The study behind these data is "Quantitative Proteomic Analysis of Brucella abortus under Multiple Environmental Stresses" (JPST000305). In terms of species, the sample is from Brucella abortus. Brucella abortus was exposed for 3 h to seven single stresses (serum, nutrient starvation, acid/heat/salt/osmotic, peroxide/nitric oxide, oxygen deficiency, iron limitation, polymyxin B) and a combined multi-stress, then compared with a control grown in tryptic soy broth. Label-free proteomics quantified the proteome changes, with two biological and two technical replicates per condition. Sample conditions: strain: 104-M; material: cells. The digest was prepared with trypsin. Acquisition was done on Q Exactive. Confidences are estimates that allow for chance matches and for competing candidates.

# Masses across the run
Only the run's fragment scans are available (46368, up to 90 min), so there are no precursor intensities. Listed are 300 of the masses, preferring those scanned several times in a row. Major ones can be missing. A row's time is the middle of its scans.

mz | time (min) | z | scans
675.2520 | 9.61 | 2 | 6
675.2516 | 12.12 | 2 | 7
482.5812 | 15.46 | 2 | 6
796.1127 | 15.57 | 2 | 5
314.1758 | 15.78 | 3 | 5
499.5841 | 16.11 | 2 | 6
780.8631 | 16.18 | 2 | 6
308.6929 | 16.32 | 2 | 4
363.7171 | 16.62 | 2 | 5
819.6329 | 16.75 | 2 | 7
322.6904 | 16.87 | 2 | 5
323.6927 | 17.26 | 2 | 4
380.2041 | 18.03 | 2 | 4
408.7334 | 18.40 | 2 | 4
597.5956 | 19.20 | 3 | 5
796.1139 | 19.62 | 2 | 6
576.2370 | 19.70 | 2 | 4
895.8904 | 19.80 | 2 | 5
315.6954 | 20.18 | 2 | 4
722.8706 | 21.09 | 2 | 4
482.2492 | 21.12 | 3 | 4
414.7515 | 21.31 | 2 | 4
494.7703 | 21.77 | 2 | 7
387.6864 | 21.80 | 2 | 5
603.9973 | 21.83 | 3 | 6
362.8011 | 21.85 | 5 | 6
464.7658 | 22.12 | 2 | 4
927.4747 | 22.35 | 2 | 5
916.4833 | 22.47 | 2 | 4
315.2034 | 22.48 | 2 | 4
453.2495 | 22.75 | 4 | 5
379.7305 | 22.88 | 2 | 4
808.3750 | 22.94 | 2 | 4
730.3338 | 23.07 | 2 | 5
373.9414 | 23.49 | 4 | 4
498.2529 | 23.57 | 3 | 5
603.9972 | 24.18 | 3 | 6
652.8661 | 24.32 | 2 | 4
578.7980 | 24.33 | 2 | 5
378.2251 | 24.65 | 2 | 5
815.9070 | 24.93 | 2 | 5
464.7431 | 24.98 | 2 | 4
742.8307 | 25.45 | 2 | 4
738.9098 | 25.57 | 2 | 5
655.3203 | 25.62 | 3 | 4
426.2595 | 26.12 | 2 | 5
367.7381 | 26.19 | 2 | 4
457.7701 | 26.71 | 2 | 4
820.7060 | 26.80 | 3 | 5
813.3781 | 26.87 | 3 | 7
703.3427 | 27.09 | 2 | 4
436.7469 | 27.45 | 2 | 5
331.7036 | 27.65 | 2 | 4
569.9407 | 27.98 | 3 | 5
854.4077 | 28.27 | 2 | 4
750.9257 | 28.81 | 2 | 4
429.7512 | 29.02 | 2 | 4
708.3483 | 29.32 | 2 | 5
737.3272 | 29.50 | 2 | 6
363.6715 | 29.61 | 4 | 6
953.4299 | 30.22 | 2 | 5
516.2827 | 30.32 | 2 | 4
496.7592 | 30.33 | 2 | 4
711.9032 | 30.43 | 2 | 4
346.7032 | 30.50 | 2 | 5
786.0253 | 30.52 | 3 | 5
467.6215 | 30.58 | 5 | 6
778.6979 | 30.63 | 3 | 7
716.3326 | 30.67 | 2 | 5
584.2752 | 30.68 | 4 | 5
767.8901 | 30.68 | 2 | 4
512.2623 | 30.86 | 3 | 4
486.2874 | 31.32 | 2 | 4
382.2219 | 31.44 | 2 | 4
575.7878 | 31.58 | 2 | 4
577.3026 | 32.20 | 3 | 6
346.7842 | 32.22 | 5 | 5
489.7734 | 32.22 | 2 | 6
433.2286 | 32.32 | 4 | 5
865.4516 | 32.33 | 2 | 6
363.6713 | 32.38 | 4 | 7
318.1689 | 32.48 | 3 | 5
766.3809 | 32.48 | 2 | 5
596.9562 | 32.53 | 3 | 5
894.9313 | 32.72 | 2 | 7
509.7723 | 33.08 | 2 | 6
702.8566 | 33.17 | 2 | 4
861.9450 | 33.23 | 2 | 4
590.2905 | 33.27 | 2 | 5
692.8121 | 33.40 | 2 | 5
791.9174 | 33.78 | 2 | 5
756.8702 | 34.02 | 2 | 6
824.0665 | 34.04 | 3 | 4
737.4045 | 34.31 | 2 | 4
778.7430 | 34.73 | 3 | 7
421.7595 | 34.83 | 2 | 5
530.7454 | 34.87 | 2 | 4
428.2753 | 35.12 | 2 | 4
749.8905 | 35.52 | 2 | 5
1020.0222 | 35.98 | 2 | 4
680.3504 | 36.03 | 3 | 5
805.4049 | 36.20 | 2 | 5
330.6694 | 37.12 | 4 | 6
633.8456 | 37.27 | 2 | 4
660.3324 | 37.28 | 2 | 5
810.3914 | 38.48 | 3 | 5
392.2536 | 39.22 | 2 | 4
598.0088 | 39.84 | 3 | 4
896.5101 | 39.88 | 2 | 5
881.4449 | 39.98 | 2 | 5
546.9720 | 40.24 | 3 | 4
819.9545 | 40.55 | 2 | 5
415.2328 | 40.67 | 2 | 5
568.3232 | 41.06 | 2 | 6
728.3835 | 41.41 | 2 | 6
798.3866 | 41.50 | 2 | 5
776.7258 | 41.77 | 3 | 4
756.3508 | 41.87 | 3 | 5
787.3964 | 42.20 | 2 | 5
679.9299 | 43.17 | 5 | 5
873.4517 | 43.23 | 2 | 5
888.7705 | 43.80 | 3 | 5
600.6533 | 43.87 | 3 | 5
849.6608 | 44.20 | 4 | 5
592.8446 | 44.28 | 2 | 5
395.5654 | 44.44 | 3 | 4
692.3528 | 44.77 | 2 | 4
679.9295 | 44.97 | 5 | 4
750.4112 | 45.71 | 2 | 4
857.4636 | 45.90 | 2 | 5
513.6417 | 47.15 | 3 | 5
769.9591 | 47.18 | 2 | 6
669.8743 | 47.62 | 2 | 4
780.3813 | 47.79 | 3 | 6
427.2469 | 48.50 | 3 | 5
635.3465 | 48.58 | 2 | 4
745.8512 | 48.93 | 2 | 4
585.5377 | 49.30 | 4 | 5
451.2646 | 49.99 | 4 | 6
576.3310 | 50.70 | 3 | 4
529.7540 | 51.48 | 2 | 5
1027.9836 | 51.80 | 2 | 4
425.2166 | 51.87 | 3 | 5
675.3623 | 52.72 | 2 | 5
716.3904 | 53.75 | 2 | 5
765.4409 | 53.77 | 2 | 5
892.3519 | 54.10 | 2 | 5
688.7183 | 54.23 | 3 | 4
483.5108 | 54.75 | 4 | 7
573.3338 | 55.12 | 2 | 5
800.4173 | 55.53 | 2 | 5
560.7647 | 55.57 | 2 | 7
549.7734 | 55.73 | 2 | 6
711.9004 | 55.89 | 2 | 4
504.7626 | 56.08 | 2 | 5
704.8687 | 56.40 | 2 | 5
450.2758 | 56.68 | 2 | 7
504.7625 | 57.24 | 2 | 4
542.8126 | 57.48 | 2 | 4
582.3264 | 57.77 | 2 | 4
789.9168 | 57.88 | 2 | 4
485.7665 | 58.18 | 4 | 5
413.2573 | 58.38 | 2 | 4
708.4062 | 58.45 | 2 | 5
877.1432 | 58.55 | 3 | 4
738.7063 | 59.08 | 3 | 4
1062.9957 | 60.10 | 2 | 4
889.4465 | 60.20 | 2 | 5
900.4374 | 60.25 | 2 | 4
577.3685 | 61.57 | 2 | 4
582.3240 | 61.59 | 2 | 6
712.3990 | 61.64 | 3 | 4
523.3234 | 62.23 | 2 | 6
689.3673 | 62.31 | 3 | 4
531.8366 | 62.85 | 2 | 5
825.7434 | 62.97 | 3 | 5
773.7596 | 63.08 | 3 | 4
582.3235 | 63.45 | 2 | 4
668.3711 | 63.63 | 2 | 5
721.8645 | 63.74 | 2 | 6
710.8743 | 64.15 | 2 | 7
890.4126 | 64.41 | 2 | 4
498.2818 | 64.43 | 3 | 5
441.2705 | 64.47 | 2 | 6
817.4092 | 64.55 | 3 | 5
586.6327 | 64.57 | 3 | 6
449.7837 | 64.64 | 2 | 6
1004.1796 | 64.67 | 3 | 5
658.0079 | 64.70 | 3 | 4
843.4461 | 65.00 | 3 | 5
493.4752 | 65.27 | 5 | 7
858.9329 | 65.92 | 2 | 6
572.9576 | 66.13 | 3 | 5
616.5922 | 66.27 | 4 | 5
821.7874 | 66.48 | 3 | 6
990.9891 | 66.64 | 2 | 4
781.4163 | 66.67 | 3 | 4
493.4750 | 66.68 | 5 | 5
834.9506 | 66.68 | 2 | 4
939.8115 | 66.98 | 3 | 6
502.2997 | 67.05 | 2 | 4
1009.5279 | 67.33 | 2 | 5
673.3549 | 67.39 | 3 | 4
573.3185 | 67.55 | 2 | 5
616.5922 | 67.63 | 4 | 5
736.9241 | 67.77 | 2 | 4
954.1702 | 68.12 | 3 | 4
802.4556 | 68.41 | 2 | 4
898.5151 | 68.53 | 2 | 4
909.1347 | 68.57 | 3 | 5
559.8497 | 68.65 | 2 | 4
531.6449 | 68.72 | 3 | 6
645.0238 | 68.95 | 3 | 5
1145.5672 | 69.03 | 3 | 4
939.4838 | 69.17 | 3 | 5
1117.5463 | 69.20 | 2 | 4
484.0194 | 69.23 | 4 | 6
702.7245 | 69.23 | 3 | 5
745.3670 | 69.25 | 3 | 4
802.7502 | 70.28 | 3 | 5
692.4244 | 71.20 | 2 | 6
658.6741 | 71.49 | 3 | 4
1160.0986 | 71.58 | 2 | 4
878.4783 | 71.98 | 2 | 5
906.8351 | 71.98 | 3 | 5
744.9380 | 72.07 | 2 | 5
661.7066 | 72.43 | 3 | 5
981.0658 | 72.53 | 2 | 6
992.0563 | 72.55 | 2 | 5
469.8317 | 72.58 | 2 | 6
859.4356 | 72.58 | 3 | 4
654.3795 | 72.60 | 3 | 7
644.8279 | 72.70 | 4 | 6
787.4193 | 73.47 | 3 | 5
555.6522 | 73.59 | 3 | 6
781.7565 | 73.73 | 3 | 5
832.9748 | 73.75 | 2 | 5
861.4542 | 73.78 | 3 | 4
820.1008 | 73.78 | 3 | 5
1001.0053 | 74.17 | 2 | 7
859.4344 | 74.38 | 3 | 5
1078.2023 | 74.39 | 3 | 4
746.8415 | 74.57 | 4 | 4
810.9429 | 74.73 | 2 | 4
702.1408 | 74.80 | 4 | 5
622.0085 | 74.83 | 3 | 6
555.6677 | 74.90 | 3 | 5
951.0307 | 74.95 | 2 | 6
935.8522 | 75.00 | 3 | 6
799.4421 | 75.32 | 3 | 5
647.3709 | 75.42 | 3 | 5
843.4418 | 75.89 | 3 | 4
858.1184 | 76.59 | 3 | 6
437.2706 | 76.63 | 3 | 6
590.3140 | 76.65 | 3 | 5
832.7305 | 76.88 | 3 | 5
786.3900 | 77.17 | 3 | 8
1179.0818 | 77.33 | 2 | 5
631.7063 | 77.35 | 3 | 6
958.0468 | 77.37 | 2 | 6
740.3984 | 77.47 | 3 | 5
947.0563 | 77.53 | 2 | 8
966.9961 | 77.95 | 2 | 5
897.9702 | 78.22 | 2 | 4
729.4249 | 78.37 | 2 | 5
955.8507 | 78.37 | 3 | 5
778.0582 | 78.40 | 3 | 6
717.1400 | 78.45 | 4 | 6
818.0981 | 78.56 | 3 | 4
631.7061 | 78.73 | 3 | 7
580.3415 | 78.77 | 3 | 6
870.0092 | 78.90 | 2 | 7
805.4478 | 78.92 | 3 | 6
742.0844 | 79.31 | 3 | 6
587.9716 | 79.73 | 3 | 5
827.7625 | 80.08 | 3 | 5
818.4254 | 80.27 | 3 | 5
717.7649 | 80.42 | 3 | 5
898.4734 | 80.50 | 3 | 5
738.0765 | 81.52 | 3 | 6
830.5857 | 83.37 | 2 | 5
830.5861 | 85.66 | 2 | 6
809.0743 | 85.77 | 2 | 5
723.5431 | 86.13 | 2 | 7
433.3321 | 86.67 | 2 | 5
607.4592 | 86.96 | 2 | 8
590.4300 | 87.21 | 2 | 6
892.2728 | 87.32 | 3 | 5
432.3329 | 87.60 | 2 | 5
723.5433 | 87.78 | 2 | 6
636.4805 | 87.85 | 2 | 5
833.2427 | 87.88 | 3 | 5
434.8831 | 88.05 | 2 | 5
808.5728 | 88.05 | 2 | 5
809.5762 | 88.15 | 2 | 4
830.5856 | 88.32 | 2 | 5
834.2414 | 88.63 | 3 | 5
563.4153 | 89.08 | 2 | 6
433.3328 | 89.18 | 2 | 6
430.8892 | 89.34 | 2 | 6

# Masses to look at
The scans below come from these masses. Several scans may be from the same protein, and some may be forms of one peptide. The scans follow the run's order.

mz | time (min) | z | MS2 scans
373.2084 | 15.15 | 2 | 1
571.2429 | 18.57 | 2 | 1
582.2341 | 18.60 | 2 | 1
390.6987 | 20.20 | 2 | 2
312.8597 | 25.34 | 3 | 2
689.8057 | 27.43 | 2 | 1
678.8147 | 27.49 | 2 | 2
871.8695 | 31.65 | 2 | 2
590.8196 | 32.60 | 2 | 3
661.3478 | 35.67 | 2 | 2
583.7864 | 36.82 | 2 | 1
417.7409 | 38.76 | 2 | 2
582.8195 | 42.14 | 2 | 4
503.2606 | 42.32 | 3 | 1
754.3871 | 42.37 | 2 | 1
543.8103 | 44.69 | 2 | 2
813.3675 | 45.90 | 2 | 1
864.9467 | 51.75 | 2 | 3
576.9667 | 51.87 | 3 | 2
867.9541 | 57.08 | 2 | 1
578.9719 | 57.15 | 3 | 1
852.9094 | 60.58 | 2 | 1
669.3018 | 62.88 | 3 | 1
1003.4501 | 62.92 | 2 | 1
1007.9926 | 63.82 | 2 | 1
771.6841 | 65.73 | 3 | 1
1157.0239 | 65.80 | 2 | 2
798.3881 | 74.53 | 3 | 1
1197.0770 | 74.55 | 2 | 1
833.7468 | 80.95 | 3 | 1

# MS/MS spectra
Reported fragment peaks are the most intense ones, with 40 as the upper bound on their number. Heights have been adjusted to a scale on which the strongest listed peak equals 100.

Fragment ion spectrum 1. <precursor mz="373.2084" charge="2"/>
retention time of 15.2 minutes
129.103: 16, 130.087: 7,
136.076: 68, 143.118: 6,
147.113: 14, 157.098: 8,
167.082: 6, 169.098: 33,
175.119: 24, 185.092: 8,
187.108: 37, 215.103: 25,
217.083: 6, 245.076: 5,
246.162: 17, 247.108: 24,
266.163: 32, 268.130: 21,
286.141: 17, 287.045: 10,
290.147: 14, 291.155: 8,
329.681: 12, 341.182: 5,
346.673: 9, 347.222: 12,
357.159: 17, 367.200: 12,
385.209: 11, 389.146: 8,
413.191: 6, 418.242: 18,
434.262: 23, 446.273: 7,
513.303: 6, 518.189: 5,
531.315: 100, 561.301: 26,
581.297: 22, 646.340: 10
Labelled peaks: 147.113 y1, 434.262 y4, 531.315 y5, 266.163 y5++, 646.340 y6, 215.103 b2, 129.103 y1-H2O, 130.087 y1-NH3, 513.303 y5-H2O, 581.297 b6-H2O, 187.108 a2, 157.098 internal PS-CO, 167.082 internal PS-H2O, 185.092 internal PS, 268.130 internal PST-H2O, 286.141 internal PST, 385.209 internal PSTV
Proposed sequence: VDPSTVK
Reliability: fairly confident
Also possible: none

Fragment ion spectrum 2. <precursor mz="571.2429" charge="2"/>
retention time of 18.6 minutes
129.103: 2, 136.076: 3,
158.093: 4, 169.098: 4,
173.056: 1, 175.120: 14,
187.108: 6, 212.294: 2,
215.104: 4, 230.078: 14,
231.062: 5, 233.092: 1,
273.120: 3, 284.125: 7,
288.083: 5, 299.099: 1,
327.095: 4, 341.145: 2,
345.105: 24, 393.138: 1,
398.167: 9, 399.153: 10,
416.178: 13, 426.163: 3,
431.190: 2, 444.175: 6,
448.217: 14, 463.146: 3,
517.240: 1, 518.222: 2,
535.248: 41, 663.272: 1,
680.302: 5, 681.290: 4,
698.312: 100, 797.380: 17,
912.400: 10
Labelled peaks: 175.120 y1, 448.217 y4, 535.248 y5, 698.312 y6, 797.380 y7, 912.400 y8, 230.078 b3, 345.105 b4, 444.175 b5, 158.093 y1-NH3, 273.120 y2-NH3, 431.190 y4-NH3, 517.240 y5-H2O, 518.222 y5-NH3, 680.302 y6-H2O, 681.290 y6-NH3, 341.145 y6-NH3++, 327.095 b4-H2O, 426.163 b5-H2O, 416.178 a5, 173.056 internal GD, 187.108 internal DV-CO, 215.104 internal DV, 231.062 internal DD, 288.083 internal GDD, 136.076 immonium Y
Proposed sequence: GGDDVYSGTDR
Reliability: confident
Also possible: none

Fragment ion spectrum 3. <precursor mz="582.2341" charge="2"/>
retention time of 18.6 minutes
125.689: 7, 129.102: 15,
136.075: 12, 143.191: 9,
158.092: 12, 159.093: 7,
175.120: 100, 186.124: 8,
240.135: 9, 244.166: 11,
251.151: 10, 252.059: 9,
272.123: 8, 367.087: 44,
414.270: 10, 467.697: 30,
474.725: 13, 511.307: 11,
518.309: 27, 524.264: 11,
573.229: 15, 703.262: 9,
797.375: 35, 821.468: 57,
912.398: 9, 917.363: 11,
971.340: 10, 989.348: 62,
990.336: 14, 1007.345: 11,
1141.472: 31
Labelled peaks: 175.120 y1, 797.375 y7, 912.398 y8, 252.059 b3, 367.087 b4, 989.348 b10, 158.092 y1-NH3, 971.340 b10-H2O, 573.229 parent-H2O++, 136.075 immonium Y
Proposed sequence: GGDDVYSGTDR with a sodium ion in place of a proton (+21.982 Da) (unlocalised)
Reliability: doubtful
Also possible: none

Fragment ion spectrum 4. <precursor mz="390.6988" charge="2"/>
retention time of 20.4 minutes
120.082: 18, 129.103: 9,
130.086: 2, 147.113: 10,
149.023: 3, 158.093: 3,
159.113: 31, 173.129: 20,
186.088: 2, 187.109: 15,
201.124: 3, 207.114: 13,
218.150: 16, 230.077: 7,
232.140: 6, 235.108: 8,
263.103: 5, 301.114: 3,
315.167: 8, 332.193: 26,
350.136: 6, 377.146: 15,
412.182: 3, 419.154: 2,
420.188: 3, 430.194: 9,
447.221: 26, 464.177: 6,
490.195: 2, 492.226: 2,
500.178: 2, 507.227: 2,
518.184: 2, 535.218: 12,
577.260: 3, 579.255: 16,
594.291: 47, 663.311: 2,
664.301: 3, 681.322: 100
Labelled peaks: 147.113 y1, 218.150 y2, 332.193 y3, 447.221 y4, 594.291 y5, 681.322 y6, 187.109 b2, 129.103 y1-H2O, 130.086 y1-NH3, 201.124 y2-NH3, 315.167 y3-NH3, 430.194 y4-NH3, 577.260 y5-NH3, 663.311 y6-H2O, 664.301 y6-NH3, 159.113 a2, 158.093 internal NA-CO, 186.088 internal NA, 207.114 internal SF-CO, 230.077 internal DN, 235.108 internal SF, 263.103 internal FD, 301.114 internal DNA, 350.136 internal SFD, 377.146 internal FDN, 464.177 internal SFDN, 120.082 immonium F
Proposed sequence: VSFDNAK
Reliability: confident
Also possible: none

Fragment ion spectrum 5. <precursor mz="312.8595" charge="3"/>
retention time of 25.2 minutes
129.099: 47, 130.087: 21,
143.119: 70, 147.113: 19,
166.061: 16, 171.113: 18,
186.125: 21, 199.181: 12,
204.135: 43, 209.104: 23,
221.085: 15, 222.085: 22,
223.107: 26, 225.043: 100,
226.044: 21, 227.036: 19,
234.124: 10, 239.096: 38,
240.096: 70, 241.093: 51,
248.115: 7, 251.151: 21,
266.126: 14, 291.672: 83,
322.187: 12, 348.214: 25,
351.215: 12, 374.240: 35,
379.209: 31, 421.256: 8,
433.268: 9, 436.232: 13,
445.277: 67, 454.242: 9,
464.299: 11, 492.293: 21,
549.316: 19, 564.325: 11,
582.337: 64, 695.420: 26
Labelled peaks: 147.113 y1, 204.135 y2, 374.240 y4, 445.277 y5, 582.337 y6, 291.672 y6++, 695.420 y7, 348.214 y7++, 433.268 y9++, 492.293 b5, 130.087 y1-NH3, 186.125 y2-H2O, 464.299 a5, 266.126 internal HAG, 322.187 internal IHA, 379.209 internal IHAG, 421.256 internal GIIH
Proposed sequence: AGIIHAGIGK
Reliability: confident
Also possible: none

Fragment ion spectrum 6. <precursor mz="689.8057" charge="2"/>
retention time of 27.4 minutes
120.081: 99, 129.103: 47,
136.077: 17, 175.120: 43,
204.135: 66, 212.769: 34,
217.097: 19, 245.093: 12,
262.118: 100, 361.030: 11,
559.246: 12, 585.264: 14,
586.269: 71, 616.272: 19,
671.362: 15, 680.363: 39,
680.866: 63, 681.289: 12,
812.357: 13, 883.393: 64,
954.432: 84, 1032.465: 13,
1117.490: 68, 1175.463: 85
Labelled peaks: 204.135 y2, 812.357 y8, 883.393 y9, 954.432 y10, 1117.490 y11, 559.246 y11++, 616.272 y12++, 262.118 b2, 681.289 b6, 1175.463 b11, 129.103 y1-H2O, 245.093 b2-NH3, 120.081 immonium F, 136.077 immonium Y
Proposed sequence: FNYAANNSGVDGK with a sodium ion in place of a proton (+21.982 Da); the site is not settled
Reliability: fairly confident
Also possible: none

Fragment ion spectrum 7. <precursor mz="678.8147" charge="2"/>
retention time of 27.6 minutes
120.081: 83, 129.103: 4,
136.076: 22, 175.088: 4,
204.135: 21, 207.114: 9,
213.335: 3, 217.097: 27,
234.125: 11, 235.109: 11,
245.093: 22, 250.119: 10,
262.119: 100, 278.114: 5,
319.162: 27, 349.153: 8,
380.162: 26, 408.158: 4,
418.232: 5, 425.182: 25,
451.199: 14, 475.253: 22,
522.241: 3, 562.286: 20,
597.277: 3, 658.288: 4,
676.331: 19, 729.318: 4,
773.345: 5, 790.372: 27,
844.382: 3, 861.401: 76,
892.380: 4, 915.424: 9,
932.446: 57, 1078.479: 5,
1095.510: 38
Relative to scan 6, the neutral mass is about 21.98 Da lighter. Shared peaks include scan 6's b2 and y2. Shifted by that mass: scan 6's y8 to 790.372, y9 to 861.401, y10 to 932.446, y11 to 1095.510.
Labelled peaks: 204.135 y2, 319.162 y3, 418.232 y4, 475.253 y5, 562.286 y6, 676.331 y7, 790.372 y8, 861.401 y9, 932.446 y10, 1095.510 y11, 262.119 b2, 425.182 b3, 129.103 y1-H2O, 773.345 y8-NH3, 844.382 y9-NH3, 915.424 y10-NH3, 1078.479 y11-NH3, 245.093 b2-NH3, 408.158 b3-NH3, 234.125 a2, 207.114 internal YA-CO, 235.109 internal YA, 250.119 internal NY-CO, 278.114 internal NY, 349.153 internal NYA, 120.081 immonium F, 136.076 immonium Y
Proposed sequence: FNYAANNSGVDGK
Reliability: confident
Also possible: none

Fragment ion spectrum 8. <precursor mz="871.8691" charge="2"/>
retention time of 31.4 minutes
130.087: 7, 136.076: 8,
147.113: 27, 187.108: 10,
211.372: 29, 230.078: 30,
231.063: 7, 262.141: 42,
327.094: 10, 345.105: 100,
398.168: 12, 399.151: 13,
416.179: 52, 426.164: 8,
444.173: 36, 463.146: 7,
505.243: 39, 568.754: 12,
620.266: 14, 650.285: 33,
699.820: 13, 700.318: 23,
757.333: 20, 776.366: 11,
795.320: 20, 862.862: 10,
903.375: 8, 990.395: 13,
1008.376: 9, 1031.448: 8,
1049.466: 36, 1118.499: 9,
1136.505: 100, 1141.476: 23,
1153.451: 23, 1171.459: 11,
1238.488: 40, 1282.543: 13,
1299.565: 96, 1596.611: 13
Against scan 2, this peptide measures about 601.25 Da heavier. The peaks in common include scan 2's b3, b4 and b5. Shifted by that mass: scan 2's y1 to 776.366 (y6 here), y4 to 1049.466 (y9 here), y5 to 1136.505 (y10 here), y6 to 1299.565 (y11 here).
Labelled peaks: 147.113 y1, 262.141 y2, 505.243 y4, 620.266 y5, 776.366 y6, 1049.466 y9, 1136.505 y10, 568.754 y10++, 1299.565 y11, 650.285 y11++, 699.820 y12++, 757.333 y13++, 230.078 b3, 345.105 b4, 444.173 b5, 1238.488 b12, 1596.611 b15, 130.087 y1-NH3, 1031.448 y9-H2O, 1118.499 y10-H2O, 1282.543 y11-NH3, 327.094 b4-H2O, 426.164 b5-H2O, 416.179 a5, 862.862 parent-H2O++, 231.063 internal DD, 136.076 immonium Y
Proposed sequence: GGDDVYSGTDRN[Deamidated]GWDK
Reliability: confident
Also possible: none

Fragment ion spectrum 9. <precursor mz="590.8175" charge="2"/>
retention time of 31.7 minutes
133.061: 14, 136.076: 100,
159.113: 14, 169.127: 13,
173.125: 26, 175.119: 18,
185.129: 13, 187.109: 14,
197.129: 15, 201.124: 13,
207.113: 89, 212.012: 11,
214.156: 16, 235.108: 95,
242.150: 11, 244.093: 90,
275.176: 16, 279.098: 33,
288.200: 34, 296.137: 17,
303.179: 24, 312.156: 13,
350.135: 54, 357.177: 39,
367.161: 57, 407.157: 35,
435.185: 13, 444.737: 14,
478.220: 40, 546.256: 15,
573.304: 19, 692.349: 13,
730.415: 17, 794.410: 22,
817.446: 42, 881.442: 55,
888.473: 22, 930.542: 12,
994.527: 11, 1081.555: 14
Labelled peaks: 794.410 y8, 881.442 y9, 994.527 y10, 1081.555 y11, 187.109 b2, 730.415 y8-CH4SO, 817.446 y9-CH4SO, 159.113 a2
Proposed sequence: VSISSTM[Oxidation]GVGVK
Reliability: fairly confident
Also possible: none

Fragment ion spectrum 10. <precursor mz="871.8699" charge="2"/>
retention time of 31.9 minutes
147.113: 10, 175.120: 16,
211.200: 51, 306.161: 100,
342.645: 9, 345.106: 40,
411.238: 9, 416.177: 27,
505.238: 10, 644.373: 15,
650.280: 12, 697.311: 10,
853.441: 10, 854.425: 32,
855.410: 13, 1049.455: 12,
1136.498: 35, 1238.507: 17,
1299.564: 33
Same precursor as scan 8. The peaks in common include scan 8's b4, b12, y1, y4, y9, y10, y11 and y11++.
Labelled peaks: 147.113 y1, 505.238 y4, 1049.455 y9, 1136.498 y10, 1299.564 y11, 650.280 y11++, 345.106 b4, 1238.507 b12
Proposed sequence: GGDDVYSGTDRN[Deamidated]GWDK
Reliability: fairly confident
Also possible: none

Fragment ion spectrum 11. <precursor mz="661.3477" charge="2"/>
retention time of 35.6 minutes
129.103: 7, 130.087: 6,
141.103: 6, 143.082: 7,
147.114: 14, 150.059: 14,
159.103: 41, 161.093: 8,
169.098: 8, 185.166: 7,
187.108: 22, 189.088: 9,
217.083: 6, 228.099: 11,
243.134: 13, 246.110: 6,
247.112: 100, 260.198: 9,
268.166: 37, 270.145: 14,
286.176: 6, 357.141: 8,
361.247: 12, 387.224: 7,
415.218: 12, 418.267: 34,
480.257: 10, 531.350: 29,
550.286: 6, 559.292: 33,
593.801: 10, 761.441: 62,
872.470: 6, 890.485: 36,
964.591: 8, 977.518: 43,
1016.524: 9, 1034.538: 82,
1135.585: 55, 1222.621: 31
Labelled peaks: 147.114 y1, 260.198 y2, 361.247 y3, 418.267 y4, 531.350 y5, 761.441 y7, 890.485 y8, 977.518 y9, 1034.538 y10, 1135.585 y11, 1222.621 y12, 187.108 b2, 129.103 y1-H2O, 130.087 y1-NH3, 872.470 y8-H2O, 480.257 y9-H2O++, 1016.524 y10-H2O, 559.292 y11-H2O++, 169.098 b2-H2O, 270.145 b3-H2O, 161.093 internal ST-CO, 189.088 internal ST, 217.083 internal SE, 228.099 internal STG-H2O, 243.134 internal EL, 246.110 internal STG
Proposed sequence: VSTGSETELGTLK
Reliability: confident
Also possible: none

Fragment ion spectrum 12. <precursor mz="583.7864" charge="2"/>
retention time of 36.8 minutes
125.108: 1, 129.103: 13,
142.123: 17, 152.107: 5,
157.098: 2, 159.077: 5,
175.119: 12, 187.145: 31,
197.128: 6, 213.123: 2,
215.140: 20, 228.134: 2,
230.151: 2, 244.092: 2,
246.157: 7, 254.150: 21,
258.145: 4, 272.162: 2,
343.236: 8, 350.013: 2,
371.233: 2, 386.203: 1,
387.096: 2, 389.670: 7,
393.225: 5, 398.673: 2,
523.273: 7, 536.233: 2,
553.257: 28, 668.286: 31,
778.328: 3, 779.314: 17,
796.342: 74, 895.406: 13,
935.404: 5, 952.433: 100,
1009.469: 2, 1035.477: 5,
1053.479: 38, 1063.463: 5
Labelled peaks: 175.119 y1, 246.157 y2, 393.225 y3, 553.257 y4, 668.286 y5, 796.342 y6, 398.673 y6++, 895.406 y7, 952.433 y8, 1053.479 y9, 215.140 b2, 272.162 b3, 371.233 b4, 536.233 y4-NH3, 778.328 y6-H2O, 779.314 y6-NH3, 389.670 y6-H2O++, 935.404 y8-NH3, 1035.477 y9-H2O, 197.128 b2-H2O, 254.150 b3-H2O, 187.145 a2, 343.236 a4, 129.103 internal GV-CO, 157.098 internal GV, 159.077 internal TG, 228.134 internal VQ, 244.092 internal QD, 258.145 internal TGV, 386.203 internal TGVQ
Proposed sequence: ITGVQDC[Carbamidomethyl]FAR
Reliability: confident
Also possible: none

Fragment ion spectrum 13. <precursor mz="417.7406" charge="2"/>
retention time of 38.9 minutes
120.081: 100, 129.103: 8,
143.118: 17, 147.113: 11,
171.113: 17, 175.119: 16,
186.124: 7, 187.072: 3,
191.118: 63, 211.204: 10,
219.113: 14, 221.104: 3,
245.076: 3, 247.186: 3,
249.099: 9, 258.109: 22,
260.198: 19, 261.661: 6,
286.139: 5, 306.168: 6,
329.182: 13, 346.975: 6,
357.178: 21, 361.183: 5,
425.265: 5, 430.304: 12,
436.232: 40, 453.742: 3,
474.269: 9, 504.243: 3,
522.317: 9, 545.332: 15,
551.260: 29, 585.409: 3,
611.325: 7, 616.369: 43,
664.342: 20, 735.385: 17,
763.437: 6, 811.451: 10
Labelled peaks: 147.113 y1, 260.198 y2, 430.304 y4, 545.332 y5, 616.369 y6, 763.437 y7, 219.113 b2, 129.103 y1-H2O, 191.118 a2, 143.118 internal AV-CO, 171.113 internal AV, 187.072 internal AD, 258.109 internal ADA, 286.139 internal DAV, 357.178 internal ADAV, 120.081 immonium F
Proposed sequence: AFADAVIK
Reliability: confident
Also possible: none

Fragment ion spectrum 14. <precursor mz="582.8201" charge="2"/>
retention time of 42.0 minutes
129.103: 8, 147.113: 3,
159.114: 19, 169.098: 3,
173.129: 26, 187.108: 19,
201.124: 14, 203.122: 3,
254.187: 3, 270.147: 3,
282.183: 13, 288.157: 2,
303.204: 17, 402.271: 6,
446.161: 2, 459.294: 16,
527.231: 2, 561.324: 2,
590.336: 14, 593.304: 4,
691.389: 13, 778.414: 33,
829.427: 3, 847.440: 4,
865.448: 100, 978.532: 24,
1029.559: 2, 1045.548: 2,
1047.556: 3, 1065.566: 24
Relative to scan 9, the neutral mass is about 15.99 Da lighter. The peaks in common include scan 9's b2. Moved by the same mass: scan 9's y8 to 778.414, y9 to 865.448, y10 to 978.532, y11 to 1065.566.
Labelled peaks: 147.113 y1, 303.204 y3, 402.271 y4, 459.294 y5, 590.336 y6, 691.389 y7, 778.414 y8, 865.448 y9, 978.532 y10, 1065.566 y11, 187.108 b2, 129.103 y1-H2O, 847.440 y9-H2O, 1047.556 y11-H2O, 169.098 b2-H2O, 282.183 b3-H2O, 159.114 a2, 173.129 internal SI-CO, 201.124 internal SI, 270.147 internal SIS-H2O, 288.157 internal SIS
Proposed sequence: VSISSTMGVGVK
Reliability: confident
Also possible: none

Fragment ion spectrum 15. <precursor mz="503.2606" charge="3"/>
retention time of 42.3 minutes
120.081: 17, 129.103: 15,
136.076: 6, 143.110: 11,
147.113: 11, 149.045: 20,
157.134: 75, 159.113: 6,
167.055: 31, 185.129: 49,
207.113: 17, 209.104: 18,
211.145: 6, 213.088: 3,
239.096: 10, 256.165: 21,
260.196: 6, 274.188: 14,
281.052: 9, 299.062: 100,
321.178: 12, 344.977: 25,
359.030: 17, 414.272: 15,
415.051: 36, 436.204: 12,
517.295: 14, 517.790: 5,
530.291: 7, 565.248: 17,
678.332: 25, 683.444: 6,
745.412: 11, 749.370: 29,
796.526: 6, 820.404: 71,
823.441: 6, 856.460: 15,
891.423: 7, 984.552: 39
Labelled peaks: 147.113 y1, 260.196 y2, 745.412 y6, 530.291 y9++, 129.103 y1-H2O, 159.113 a2, 120.081 immonium F
Proposed sequence: VSFDN[Deamidated]AKLEENIK
Reliability: leaning
Also possible: none

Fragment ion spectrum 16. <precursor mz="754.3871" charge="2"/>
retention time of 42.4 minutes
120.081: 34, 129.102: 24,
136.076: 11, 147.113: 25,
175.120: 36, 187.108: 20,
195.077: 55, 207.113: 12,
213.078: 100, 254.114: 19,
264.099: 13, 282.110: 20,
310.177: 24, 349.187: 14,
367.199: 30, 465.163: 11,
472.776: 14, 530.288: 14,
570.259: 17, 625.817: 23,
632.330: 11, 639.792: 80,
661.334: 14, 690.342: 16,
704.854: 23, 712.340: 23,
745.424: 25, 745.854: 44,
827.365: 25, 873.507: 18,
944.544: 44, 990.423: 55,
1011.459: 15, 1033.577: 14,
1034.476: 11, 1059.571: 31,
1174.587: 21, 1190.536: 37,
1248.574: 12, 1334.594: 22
Against scan 4, this peptide measures about 727.38 Da heavier. Recurring here: that scan's b2 and y1. Moved by the same mass: scan 4's y3 to 1059.571 (y9 here), y4 to 1174.587 (y10 here).
Labelled peaks: 147.113 y1, 632.330 y5, 873.507 y7, 944.544 y8, 472.776 y8++, 1059.571 y9, 530.288 y9++, 1174.587 y10, 661.334 y11++, 704.854 y12++, 187.108 b2, 1248.574 b11, 129.102 y1-H2O, 465.163 internal SFDN[Deamidated], 120.081 immonium F
Proposed sequence: VSFDN[Deamidated]AKLEENIK
Reliability: confident
Also possible: none

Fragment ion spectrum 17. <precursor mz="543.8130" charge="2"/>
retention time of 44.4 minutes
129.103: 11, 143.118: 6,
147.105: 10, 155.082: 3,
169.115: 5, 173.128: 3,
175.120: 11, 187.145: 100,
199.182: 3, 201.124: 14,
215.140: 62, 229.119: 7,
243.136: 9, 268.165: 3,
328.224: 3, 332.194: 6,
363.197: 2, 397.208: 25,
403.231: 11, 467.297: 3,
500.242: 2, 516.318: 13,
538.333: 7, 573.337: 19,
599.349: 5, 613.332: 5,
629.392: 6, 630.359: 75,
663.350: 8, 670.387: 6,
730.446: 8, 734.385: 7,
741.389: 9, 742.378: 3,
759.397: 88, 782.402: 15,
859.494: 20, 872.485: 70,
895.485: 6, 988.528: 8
Labelled peaks: 175.120 y1, 363.197 y3, 573.337 y5, 630.359 y6, 759.397 y7, 872.485 y8, 215.140 b2, 328.224 b3, 613.332 y6-NH3, 741.389 y7-H2O, 742.378 y7-NH3, 187.145 a2, 155.082 internal GP, 243.136 internal IE, 268.165 internal GPL, 397.208 internal IEGP
Proposed sequence: TLIEGPLTSR
Reliability: confident
Also possible: none
Likely interfering peptide: KPAVAAEDLAM[Oxidation]IAGQK (3+), giving 332.194 y3, 403.231 y4, 467.297 b5, 516.318 y5, 538.333 b6, 663.350 y6, 734.385 y7, 782.402 b8, 895.485 b9

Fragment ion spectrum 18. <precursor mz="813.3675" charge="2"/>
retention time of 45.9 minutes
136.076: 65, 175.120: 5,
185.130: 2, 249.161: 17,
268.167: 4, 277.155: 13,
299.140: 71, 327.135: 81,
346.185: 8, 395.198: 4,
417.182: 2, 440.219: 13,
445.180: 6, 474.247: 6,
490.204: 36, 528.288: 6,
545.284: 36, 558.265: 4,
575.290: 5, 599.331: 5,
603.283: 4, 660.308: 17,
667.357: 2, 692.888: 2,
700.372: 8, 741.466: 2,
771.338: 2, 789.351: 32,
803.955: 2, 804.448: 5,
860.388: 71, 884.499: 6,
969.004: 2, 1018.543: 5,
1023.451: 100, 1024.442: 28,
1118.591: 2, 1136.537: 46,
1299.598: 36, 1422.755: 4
Labelled peaks: 175.120 y1, 346.185 y4, 474.247 y5, 545.284 y6, 660.308 y7, 789.351 y8, 860.388 y9, 1023.451 y10, 1136.537 y11, 1299.598 y12, 327.135 b2, 490.204 b3, 603.283 b4, 771.338 y8-H2O, 299.140 a2, 575.290 a4, 249.161 internal YL-CO, 277.155 internal YL, 440.219 internal YYL, 136.076 immonium Y
Proposed sequence: YYYLYAEDAQGGGR
Reliability: confident
Also possible: none

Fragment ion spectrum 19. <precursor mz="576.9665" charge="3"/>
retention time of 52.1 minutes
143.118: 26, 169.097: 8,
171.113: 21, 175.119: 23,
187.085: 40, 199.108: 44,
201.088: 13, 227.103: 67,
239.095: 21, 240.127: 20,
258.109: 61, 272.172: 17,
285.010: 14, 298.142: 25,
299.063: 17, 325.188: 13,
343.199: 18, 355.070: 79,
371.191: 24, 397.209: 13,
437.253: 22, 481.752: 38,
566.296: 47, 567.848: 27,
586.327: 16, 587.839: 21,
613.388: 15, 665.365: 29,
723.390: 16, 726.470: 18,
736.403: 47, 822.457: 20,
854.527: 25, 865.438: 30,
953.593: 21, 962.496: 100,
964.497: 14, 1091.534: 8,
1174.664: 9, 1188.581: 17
Labelled peaks: 175.119 y1, 437.253 y3, 566.296 y4, 665.365 y5, 736.403 y6, 865.438 y7, 962.496 y8, 481.752 y8++, 1091.534 y9, 1188.581 y10, 258.109 b3, 371.191 b4, 343.199 a4, 143.118 internal VA-CO, 169.097 internal AP, 171.113 internal VA, 199.108 internal PE-CO, 201.088 internal EA, 227.103 internal PE, 298.142 internal APE, 397.209 internal VAPE
Proposed sequence: ADAIVAPEPEAVEYVR
Reliability: confident
Also possible: none

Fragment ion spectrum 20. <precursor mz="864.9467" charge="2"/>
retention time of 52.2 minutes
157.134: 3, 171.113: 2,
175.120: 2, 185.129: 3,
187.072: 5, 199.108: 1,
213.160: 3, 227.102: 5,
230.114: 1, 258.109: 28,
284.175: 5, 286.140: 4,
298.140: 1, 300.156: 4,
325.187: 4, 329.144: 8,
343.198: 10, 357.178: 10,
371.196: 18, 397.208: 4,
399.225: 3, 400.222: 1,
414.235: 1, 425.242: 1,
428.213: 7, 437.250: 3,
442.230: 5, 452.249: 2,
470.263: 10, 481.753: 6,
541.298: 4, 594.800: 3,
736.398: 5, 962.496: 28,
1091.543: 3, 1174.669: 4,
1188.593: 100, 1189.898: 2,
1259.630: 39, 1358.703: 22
The same neutral mass as scan 19, in a different charge state and at about the same time. Shared peaks include scan 19's b4, y1, y3, y6, y8, y8++, y9 and y10.
Labelled peaks: 175.120 y1, 437.250 y3, 736.398 y6, 962.496 y8, 481.753 y8++, 1091.543 y9, 1188.593 y10, 594.800 y10++, 1259.630 y11, 1358.703 y12, 187.072 b2, 258.109 b3, 371.196 b4, 470.263 b5, 541.298 b6, 452.249 b5-H2O, 230.114 a3, 343.198 a4, 157.134 internal AI-CO, 171.113 internal VA, 185.129 internal AI, 199.108 internal PE-CO, 213.160 internal IV, 227.102 internal PE, 298.140 internal APE, 300.156 internal DAI, 397.208 internal VAPE, 399.225 internal DAIV
Proposed sequence: ADAIVAPEPEAVEYVR
Reliability: confident
Also possible: none

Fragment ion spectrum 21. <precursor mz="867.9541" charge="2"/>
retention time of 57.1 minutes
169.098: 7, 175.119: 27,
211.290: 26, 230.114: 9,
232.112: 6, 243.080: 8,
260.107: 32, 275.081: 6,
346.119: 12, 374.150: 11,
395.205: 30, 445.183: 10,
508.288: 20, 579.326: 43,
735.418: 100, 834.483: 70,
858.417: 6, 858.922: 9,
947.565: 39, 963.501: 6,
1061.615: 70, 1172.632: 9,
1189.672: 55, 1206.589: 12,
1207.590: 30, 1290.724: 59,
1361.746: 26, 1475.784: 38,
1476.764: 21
Labelled peaks: 175.119 y1, 395.205 y3, 508.288 y4, 579.326 y5, 735.418 y7, 834.483 y8, 947.565 y9, 1061.615 y10, 1189.672 y11, 1290.724 y12, 1361.746 y13, 1475.784 y14, 260.107 b2, 374.150 b3, 445.183 b4, 1172.632 y11-NH3, 232.112 a2, 230.114 internal TQ, 275.081 internal C[Carbamidomethyl]N, 346.119 internal C[Carbamidomethyl]NA
Proposed sequence: VC[Carbamidomethyl]NATQNLVGVAIGYR
Reliability: confident
Also possible: none

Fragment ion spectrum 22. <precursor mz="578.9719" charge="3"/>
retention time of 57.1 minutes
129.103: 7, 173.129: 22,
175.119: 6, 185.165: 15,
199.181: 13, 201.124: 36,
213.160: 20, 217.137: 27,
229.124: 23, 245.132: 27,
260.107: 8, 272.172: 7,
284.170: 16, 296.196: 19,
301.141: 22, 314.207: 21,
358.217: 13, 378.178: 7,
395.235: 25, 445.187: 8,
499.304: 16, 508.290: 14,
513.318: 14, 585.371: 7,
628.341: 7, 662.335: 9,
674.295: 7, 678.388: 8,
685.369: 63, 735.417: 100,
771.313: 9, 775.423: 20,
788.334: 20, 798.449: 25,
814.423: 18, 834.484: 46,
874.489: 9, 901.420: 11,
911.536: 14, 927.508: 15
Same neutral mass as scan 21, in a different charge state and at about the same time. The peaks in common include that scan's b2, b4, y1, y4, y7 and y8.
Labelled peaks: 175.119 y1, 508.290 y4, 678.388 y6, 735.417 y7, 834.484 y8, 260.107 b2, 445.187 b4, 674.295 b6, 788.334 b7, 901.420 b8, 378.178 y3-NH3, 771.313 b7-NH3
Proposed sequence: VC[Carbamidomethyl]NATQNLVGVAIGYR
Reliability: confident
Also possible: none

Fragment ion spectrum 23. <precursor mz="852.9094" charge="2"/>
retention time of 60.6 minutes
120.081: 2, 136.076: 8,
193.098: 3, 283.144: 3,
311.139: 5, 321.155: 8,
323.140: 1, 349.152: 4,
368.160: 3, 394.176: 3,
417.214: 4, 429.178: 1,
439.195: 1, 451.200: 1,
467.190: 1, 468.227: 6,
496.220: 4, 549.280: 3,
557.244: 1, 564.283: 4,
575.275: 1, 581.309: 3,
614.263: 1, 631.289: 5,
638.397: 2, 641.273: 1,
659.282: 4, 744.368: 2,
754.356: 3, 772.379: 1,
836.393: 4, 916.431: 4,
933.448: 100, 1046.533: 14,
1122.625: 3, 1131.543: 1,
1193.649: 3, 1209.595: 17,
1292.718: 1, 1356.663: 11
Labelled peaks: 549.280 y4, 836.393 y7, 933.448 y8, 1046.533 y9, 1209.595 y10, 1356.663 y11, 349.152 b4, 496.220 b5, 659.282 b6, 916.431 y8-NH3, 641.273 b6-H2O, 754.356 b7-H2O, 321.155 a4, 468.227 a5, 631.289 a6, 283.144 internal YF-CO, 311.139 internal YF, 368.160 internal GYF, 439.195 internal AGYF, 120.081 immonium F, 136.076 immonium Y
Proposed sequence: GAGYFYIPGTETC[Carbamidomethyl]LR
Reliability: fairly confident
Also possible: none

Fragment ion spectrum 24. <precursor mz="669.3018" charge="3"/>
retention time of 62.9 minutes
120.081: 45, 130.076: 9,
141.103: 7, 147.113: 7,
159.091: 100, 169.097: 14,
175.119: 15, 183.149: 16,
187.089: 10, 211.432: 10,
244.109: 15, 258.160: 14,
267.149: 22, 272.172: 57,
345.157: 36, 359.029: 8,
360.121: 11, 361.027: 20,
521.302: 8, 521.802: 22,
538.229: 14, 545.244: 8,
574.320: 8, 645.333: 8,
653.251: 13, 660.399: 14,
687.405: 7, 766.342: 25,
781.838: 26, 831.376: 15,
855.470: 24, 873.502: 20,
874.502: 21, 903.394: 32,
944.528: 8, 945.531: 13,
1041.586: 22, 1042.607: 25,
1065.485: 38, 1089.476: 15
Labelled peaks: 147.113 y1, 538.229 y5, 653.251 y6, 766.342 y7, 903.394 y8, 1089.476 y9, 545.244 y9++, 781.838 y13++, 831.376 y14++, 345.157 b3, 159.091 immonium W
Proposed sequence: TGWVTEGWWHIDGSSC[Carbamidomethyl]K
Reliability: confident
Also possible: none

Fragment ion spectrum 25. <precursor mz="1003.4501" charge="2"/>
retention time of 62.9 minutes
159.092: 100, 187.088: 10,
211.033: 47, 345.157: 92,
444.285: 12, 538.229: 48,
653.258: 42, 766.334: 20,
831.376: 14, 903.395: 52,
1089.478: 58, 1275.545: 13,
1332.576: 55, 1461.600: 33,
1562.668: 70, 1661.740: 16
Same neutral mass as scan 24, at another charge and at about the same time. Shared peaks include scan 24's b3, y5, y6, y7, y8, y9 and y14++.
Labelled peaks: 538.229 y5, 653.258 y6, 766.334 y7, 903.395 y8, 1089.478 y9, 1275.545 y10, 1332.576 y11, 1461.600 y12, 1562.668 y13, 1661.740 y14, 831.376 y14++, 345.157 b3, 159.092 immonium W
Proposed sequence: TGWVTEGWWHIDGSSC[Carbamidomethyl]K
Reliability: confident
Also possible: none

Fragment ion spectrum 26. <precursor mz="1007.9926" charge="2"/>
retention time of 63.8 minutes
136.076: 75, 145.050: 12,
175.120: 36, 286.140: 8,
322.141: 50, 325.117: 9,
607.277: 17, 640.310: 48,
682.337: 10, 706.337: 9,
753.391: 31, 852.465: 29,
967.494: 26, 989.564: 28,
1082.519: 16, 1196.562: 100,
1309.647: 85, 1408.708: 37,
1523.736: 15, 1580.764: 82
Labelled peaks: 175.120 y1, 640.310 y6, 753.391 y7, 852.465 y8, 967.494 y9, 1082.519 y10, 1196.562 y11, 1309.647 y12, 1408.708 y13, 1523.736 y14, 1580.764 y15, 322.141 b3, 607.277 b6, 706.337 b7, 286.140 internal LGD, 136.076 immonium Y
Proposed sequence: TGYLGDVINDDVISAGSYR
Reliability: confident
Also possible: none

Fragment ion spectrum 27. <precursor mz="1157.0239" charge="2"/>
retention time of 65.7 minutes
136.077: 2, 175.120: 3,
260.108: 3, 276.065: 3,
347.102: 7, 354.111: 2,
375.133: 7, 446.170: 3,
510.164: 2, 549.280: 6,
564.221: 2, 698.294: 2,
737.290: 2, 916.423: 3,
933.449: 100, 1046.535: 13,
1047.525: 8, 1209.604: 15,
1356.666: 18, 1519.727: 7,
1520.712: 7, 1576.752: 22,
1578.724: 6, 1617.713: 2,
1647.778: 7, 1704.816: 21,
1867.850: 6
Against scan 23, this peptide measures about 608.23 Da heavier. The peaks in common include that scan's y4, y8, y9, y10 and y11.
Labelled peaks: 175.120 y1, 549.280 y4, 933.449 y8, 1046.535 y9, 1209.604 y10, 1356.666 y11, 1519.727 y12, 1576.752 y13, 1647.778 y14, 1704.816 y15, 1867.850 y16, 260.108 b2, 375.133 b3, 446.170 b4, 737.290 b7, 916.423 y8-NH3, 1617.713 b15-H2O, 276.065 internal C[Carbamidomethyl]D, 347.102 internal C[Carbamidomethyl]DA, 510.164 internal C[Carbamidomethyl]DAY, 136.077 immonium Y
Proposed sequence: VC[Carbamidomethyl]DAYGAGYFYIPGTETC[Carbamidomethyl]LR
Reliability: confident
Also possible: none

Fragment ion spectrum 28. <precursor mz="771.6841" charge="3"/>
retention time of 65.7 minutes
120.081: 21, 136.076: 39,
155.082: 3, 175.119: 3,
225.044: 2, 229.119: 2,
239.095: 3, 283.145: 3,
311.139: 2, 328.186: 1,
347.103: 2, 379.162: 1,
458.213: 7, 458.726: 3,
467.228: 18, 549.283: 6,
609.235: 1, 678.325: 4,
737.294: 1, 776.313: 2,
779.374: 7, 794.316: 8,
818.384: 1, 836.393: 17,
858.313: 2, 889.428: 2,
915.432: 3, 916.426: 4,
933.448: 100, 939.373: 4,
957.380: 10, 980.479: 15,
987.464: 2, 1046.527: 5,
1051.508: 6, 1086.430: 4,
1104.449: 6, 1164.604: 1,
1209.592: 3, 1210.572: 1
Same neutral mass as scan 27, at another charge and at about the same time. Shared peaks include scan 27's b7, y1, y4, y8, y9 and y10.
Labelled peaks: 175.119 y1, 549.283 y4, 678.325 y5, 779.374 y6, 836.393 y7, 933.448 y8, 467.228 y8++, 1046.527 y9, 1209.592 y10, 609.235 b5, 737.294 b7, 794.316 b8, 957.380 b9, 1104.449 b10, 818.384 y7-H2O, 915.432 y8-H2O, 916.426 y8-NH3, 939.373 b9-H2O, 1086.430 b10-H2O, 155.082 internal PG, 283.145 internal YF-CO, 311.139 internal YF, 347.103 internal C[Carbamidomethyl]DA, 120.081 immonium F, 136.076 immonium Y
Proposed sequence: VC[Carbamidomethyl]DAYGAGYFYIPGTETC[Carbamidomethyl]LR
Reliability: confident
Also possible: none
Likely interfering peptide: YSQLAPLSMFEEK (2+), giving 379.162 b3, 980.479 y8, 1051.508 y9, 1164.604 y10

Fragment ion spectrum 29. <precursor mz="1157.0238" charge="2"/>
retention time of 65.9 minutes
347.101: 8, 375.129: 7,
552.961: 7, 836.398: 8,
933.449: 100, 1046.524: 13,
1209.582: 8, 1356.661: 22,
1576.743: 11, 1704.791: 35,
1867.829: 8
The same precursor as scan 27 and at about the same time. The peaks in common include that scan's b3, y8, y9, y10, y11, y13 and y15.
Labelled peaks: 836.398 y7, 933.449 y8, 1046.524 y9, 1209.582 y10, 1356.661 y11, 1576.743 y13, 1704.791 y15, 375.129 b3, 347.101 internal C[Carbamidomethyl]DA
Proposed sequence: VC[Carbamidomethyl]DAYGAGYFYIPGTETC[Carbamidomethyl]LR
Reliability: fairly confident
Also possible: none

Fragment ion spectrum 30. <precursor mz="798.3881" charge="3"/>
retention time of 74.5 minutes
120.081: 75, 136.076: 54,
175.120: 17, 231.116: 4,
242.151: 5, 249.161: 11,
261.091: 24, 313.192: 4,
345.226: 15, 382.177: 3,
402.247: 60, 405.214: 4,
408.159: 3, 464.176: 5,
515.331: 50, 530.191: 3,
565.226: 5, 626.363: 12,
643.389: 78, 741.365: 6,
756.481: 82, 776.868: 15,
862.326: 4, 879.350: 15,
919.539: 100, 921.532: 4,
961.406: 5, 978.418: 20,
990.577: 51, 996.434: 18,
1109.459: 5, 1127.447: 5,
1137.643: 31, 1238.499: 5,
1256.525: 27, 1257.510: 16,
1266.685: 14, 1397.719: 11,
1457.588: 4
Labelled peaks: 175.120 y1, 345.226 y3, 402.247 y4, 515.331 y5, 643.389 y6, 756.481 y7, 919.539 y8, 990.577 y9, 1137.643 y10, 1266.685 y11, 1397.719 y12, 464.176 b4, 565.226 b5, 996.434 b10, 1256.525 b12, 626.363 y6-NH3, 879.350 b9-H2O, 978.418 b10-H2O, 1109.459 b11-H2O, 1238.499 b12-H2O, 1457.588 b14-NH3, 231.116 internal VM, 242.151 internal IQ, 261.091 internal ME, 382.177 internal FAY, 405.214 internal YIQ, 408.159 internal MEF, 120.081 immonium F, 136.076 immonium Y
Proposed sequence: YGNETSSGTVMEFAYIQLGGLR
Reliability: confident
Also possible: none

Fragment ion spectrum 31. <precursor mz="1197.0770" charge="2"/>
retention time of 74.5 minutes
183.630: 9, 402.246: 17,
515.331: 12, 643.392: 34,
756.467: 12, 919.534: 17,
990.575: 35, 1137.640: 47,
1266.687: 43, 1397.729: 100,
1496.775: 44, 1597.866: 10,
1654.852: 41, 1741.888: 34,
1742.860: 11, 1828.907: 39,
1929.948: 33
Same neutral mass as scan 30, at another charge and at about the same time. The peaks in common include that scan's y5, y6, y7, y8, y9, y10, y11 and y12.
Labelled peaks: 402.246 y4, 515.331 y5, 643.392 y6, 756.467 y7, 919.534 y8, 990.575 y9, 1137.640 y10, 1266.687 y11, 1397.729 y12, 1496.775 y13, 1597.866 y14, 1654.852 y15, 1741.888 y16, 1828.907 y17, 1929.948 y18
Proposed sequence: YGNETSSGTVMEFAYIQLGGLR
Reliability: confident
Also possible: none

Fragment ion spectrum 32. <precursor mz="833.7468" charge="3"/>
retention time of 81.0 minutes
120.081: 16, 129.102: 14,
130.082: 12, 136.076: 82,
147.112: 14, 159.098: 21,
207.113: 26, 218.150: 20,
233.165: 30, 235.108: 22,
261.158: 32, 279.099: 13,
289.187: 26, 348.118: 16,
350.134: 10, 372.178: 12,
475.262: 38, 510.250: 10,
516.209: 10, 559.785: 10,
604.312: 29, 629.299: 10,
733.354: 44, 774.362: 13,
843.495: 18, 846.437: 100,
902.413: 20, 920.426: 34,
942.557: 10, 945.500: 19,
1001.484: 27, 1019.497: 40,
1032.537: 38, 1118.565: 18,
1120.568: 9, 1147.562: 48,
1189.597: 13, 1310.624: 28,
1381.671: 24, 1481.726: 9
Labelled peaks: 147.112 y1, 218.150 y2, 289.187 y3, 475.262 y4, 604.312 y5, 733.354 y6, 846.437 y7, 945.500 y8, 1032.537 y9, 1147.562 y10, 1310.624 y11, 1381.671 y12, 235.108 b2, 920.426 b10, 1019.497 b11, 1118.565 b12, 1189.597 b13, 129.102 y1-H2O, 774.362 b8-H2O, 902.413 b10-H2O, 1001.484 b11-H2O, 207.113 a2, 279.099 internal YD, 350.134 internal AYD, 372.178 internal IEE, 516.209 internal EEWA, 136.076 immonium Y
Proposed sequence: YAGGWGSIAGVVAYDSVIEEWAAK
Reliability: confident
Also possible: none

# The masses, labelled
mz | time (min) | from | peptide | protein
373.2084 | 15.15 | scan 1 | VDPSTVK | rplA
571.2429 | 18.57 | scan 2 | GGDDVYSGTDR | omp2b (or a close relative)
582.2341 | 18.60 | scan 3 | GGDDVYSGTDR, carrying a sodium ion in place of a proton (+21.982 Da) at an undetermined site (only a guess) | omp2b (or a close relative), if the peptide is right
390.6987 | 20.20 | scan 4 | VSFDNAK | rplA
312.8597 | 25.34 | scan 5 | AGIIHAGIGK | rplA
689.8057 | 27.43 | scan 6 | FNYAANNSGVDGK + a sodium ion in place of a proton (+21.982 Da) (site open) | omp2b
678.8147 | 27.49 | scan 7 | FNYAANNSGVDGK | omp2b
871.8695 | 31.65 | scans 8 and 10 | GGDDVYSGTDRN[Deamidated]GWDK | omp2b (or a close relative)
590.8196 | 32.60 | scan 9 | VSISSTM[Oxidation]GVGVK | rplA
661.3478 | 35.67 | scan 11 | VSTGSETELGTLK | omp2b
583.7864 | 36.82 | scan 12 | ITGVQDC[Carbamidomethyl]FAR | DUF1036 domain-containing protein (Q57BD2)
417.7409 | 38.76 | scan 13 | AFADAVIK | rplA
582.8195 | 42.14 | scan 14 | VSISSTMGVGVK | rplA
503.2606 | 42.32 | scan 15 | VSFDN[Deamidated]AKLEENIK (uncertain) | rplA, if the peptide is right
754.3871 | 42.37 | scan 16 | VSFDN[Deamidated]AKLEENIK | rplA
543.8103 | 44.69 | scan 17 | TLIEGPLTSR | DUF1036 domain-containing protein (Q57BD2)
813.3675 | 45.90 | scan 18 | YYYLYAEDAQGGGR | DUF1036 domain-containing protein (Q57BD2)
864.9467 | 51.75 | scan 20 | ADAIVAPEPEAVEYVR | omp2b (or a close relative)
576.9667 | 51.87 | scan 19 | ADAIVAPEPEAVEYVR | omp2b (or a close relative)
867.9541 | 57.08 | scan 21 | VC[Carbamidomethyl]NATQNLVGVAIGYR | DUF1036 domain-containing protein (Q57BD2)
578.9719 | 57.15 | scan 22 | VC[Carbamidomethyl]NATQNLVGVAIGYR | DUF1036 domain-containing protein (Q57BD2)
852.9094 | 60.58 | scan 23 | GAGYFYIPGTETC[Carbamidomethyl]LR | omp2b (or a close relative)
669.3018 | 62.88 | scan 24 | TGWVTEGWWHIDGSSC[Carbamidomethyl]K | DUF1036 domain-containing protein (Q57BD2)
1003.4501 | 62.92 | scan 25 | TGWVTEGWWHIDGSSC[Carbamidomethyl]K | DUF1036 domain-containing protein (Q57BD2)
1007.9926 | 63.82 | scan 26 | TGYLGDVINDDVISAGSYR | omp2b
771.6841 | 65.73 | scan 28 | VC[Carbamidomethyl]DAYGAGYFYIPGTETC[Carbamidomethyl]LR | omp2b (or a close relative)
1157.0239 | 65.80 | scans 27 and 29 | VC[Carbamidomethyl]DAYGAGYFYIPGTETC[Carbamidomethyl]LR | omp2b (or a close relative)
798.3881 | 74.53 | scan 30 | YGNETSSGTVMEFAYIQLGGLR | omp2b
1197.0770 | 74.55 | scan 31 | YGNETSSGTVMEFAYIQLGGLR | omp2b
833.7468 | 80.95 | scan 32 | YAGGWGSIAGVVAYDSVIEEWAAK | omp2b

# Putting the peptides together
- Scans 1, 4, 5, 9, 13, 14 and 16: 6 peptides of Large ribosomal subunit protein uL1 (rplA, Q57CP5). These scans cover residues 168-198 and 212-230 of its 233 residues. Scan 15 may belong here too.
- Scans 2, 6, 7, 8, 10, 11, 19, 20, 23, 26, 27, 28, 29, 30, 31 and 32: 10 peptides of Porin Omp2b (omp2b, Q44619). These scans cover residues 23-58, 69-84, 92-104, 111-145, 157-175 and 226-249 of its 362 residues. 5 of the peptides could also come from a close relative. Scan 3 may belong here too.
- Scans 12, 17, 18, 21, 22, 24 and 25: 5 peptides of DUF1036 domain-containing protein (BruAb1_1734, Q57BD2). These scans cover residues 31-46, 49-89 and 105-114 of its 153 residues.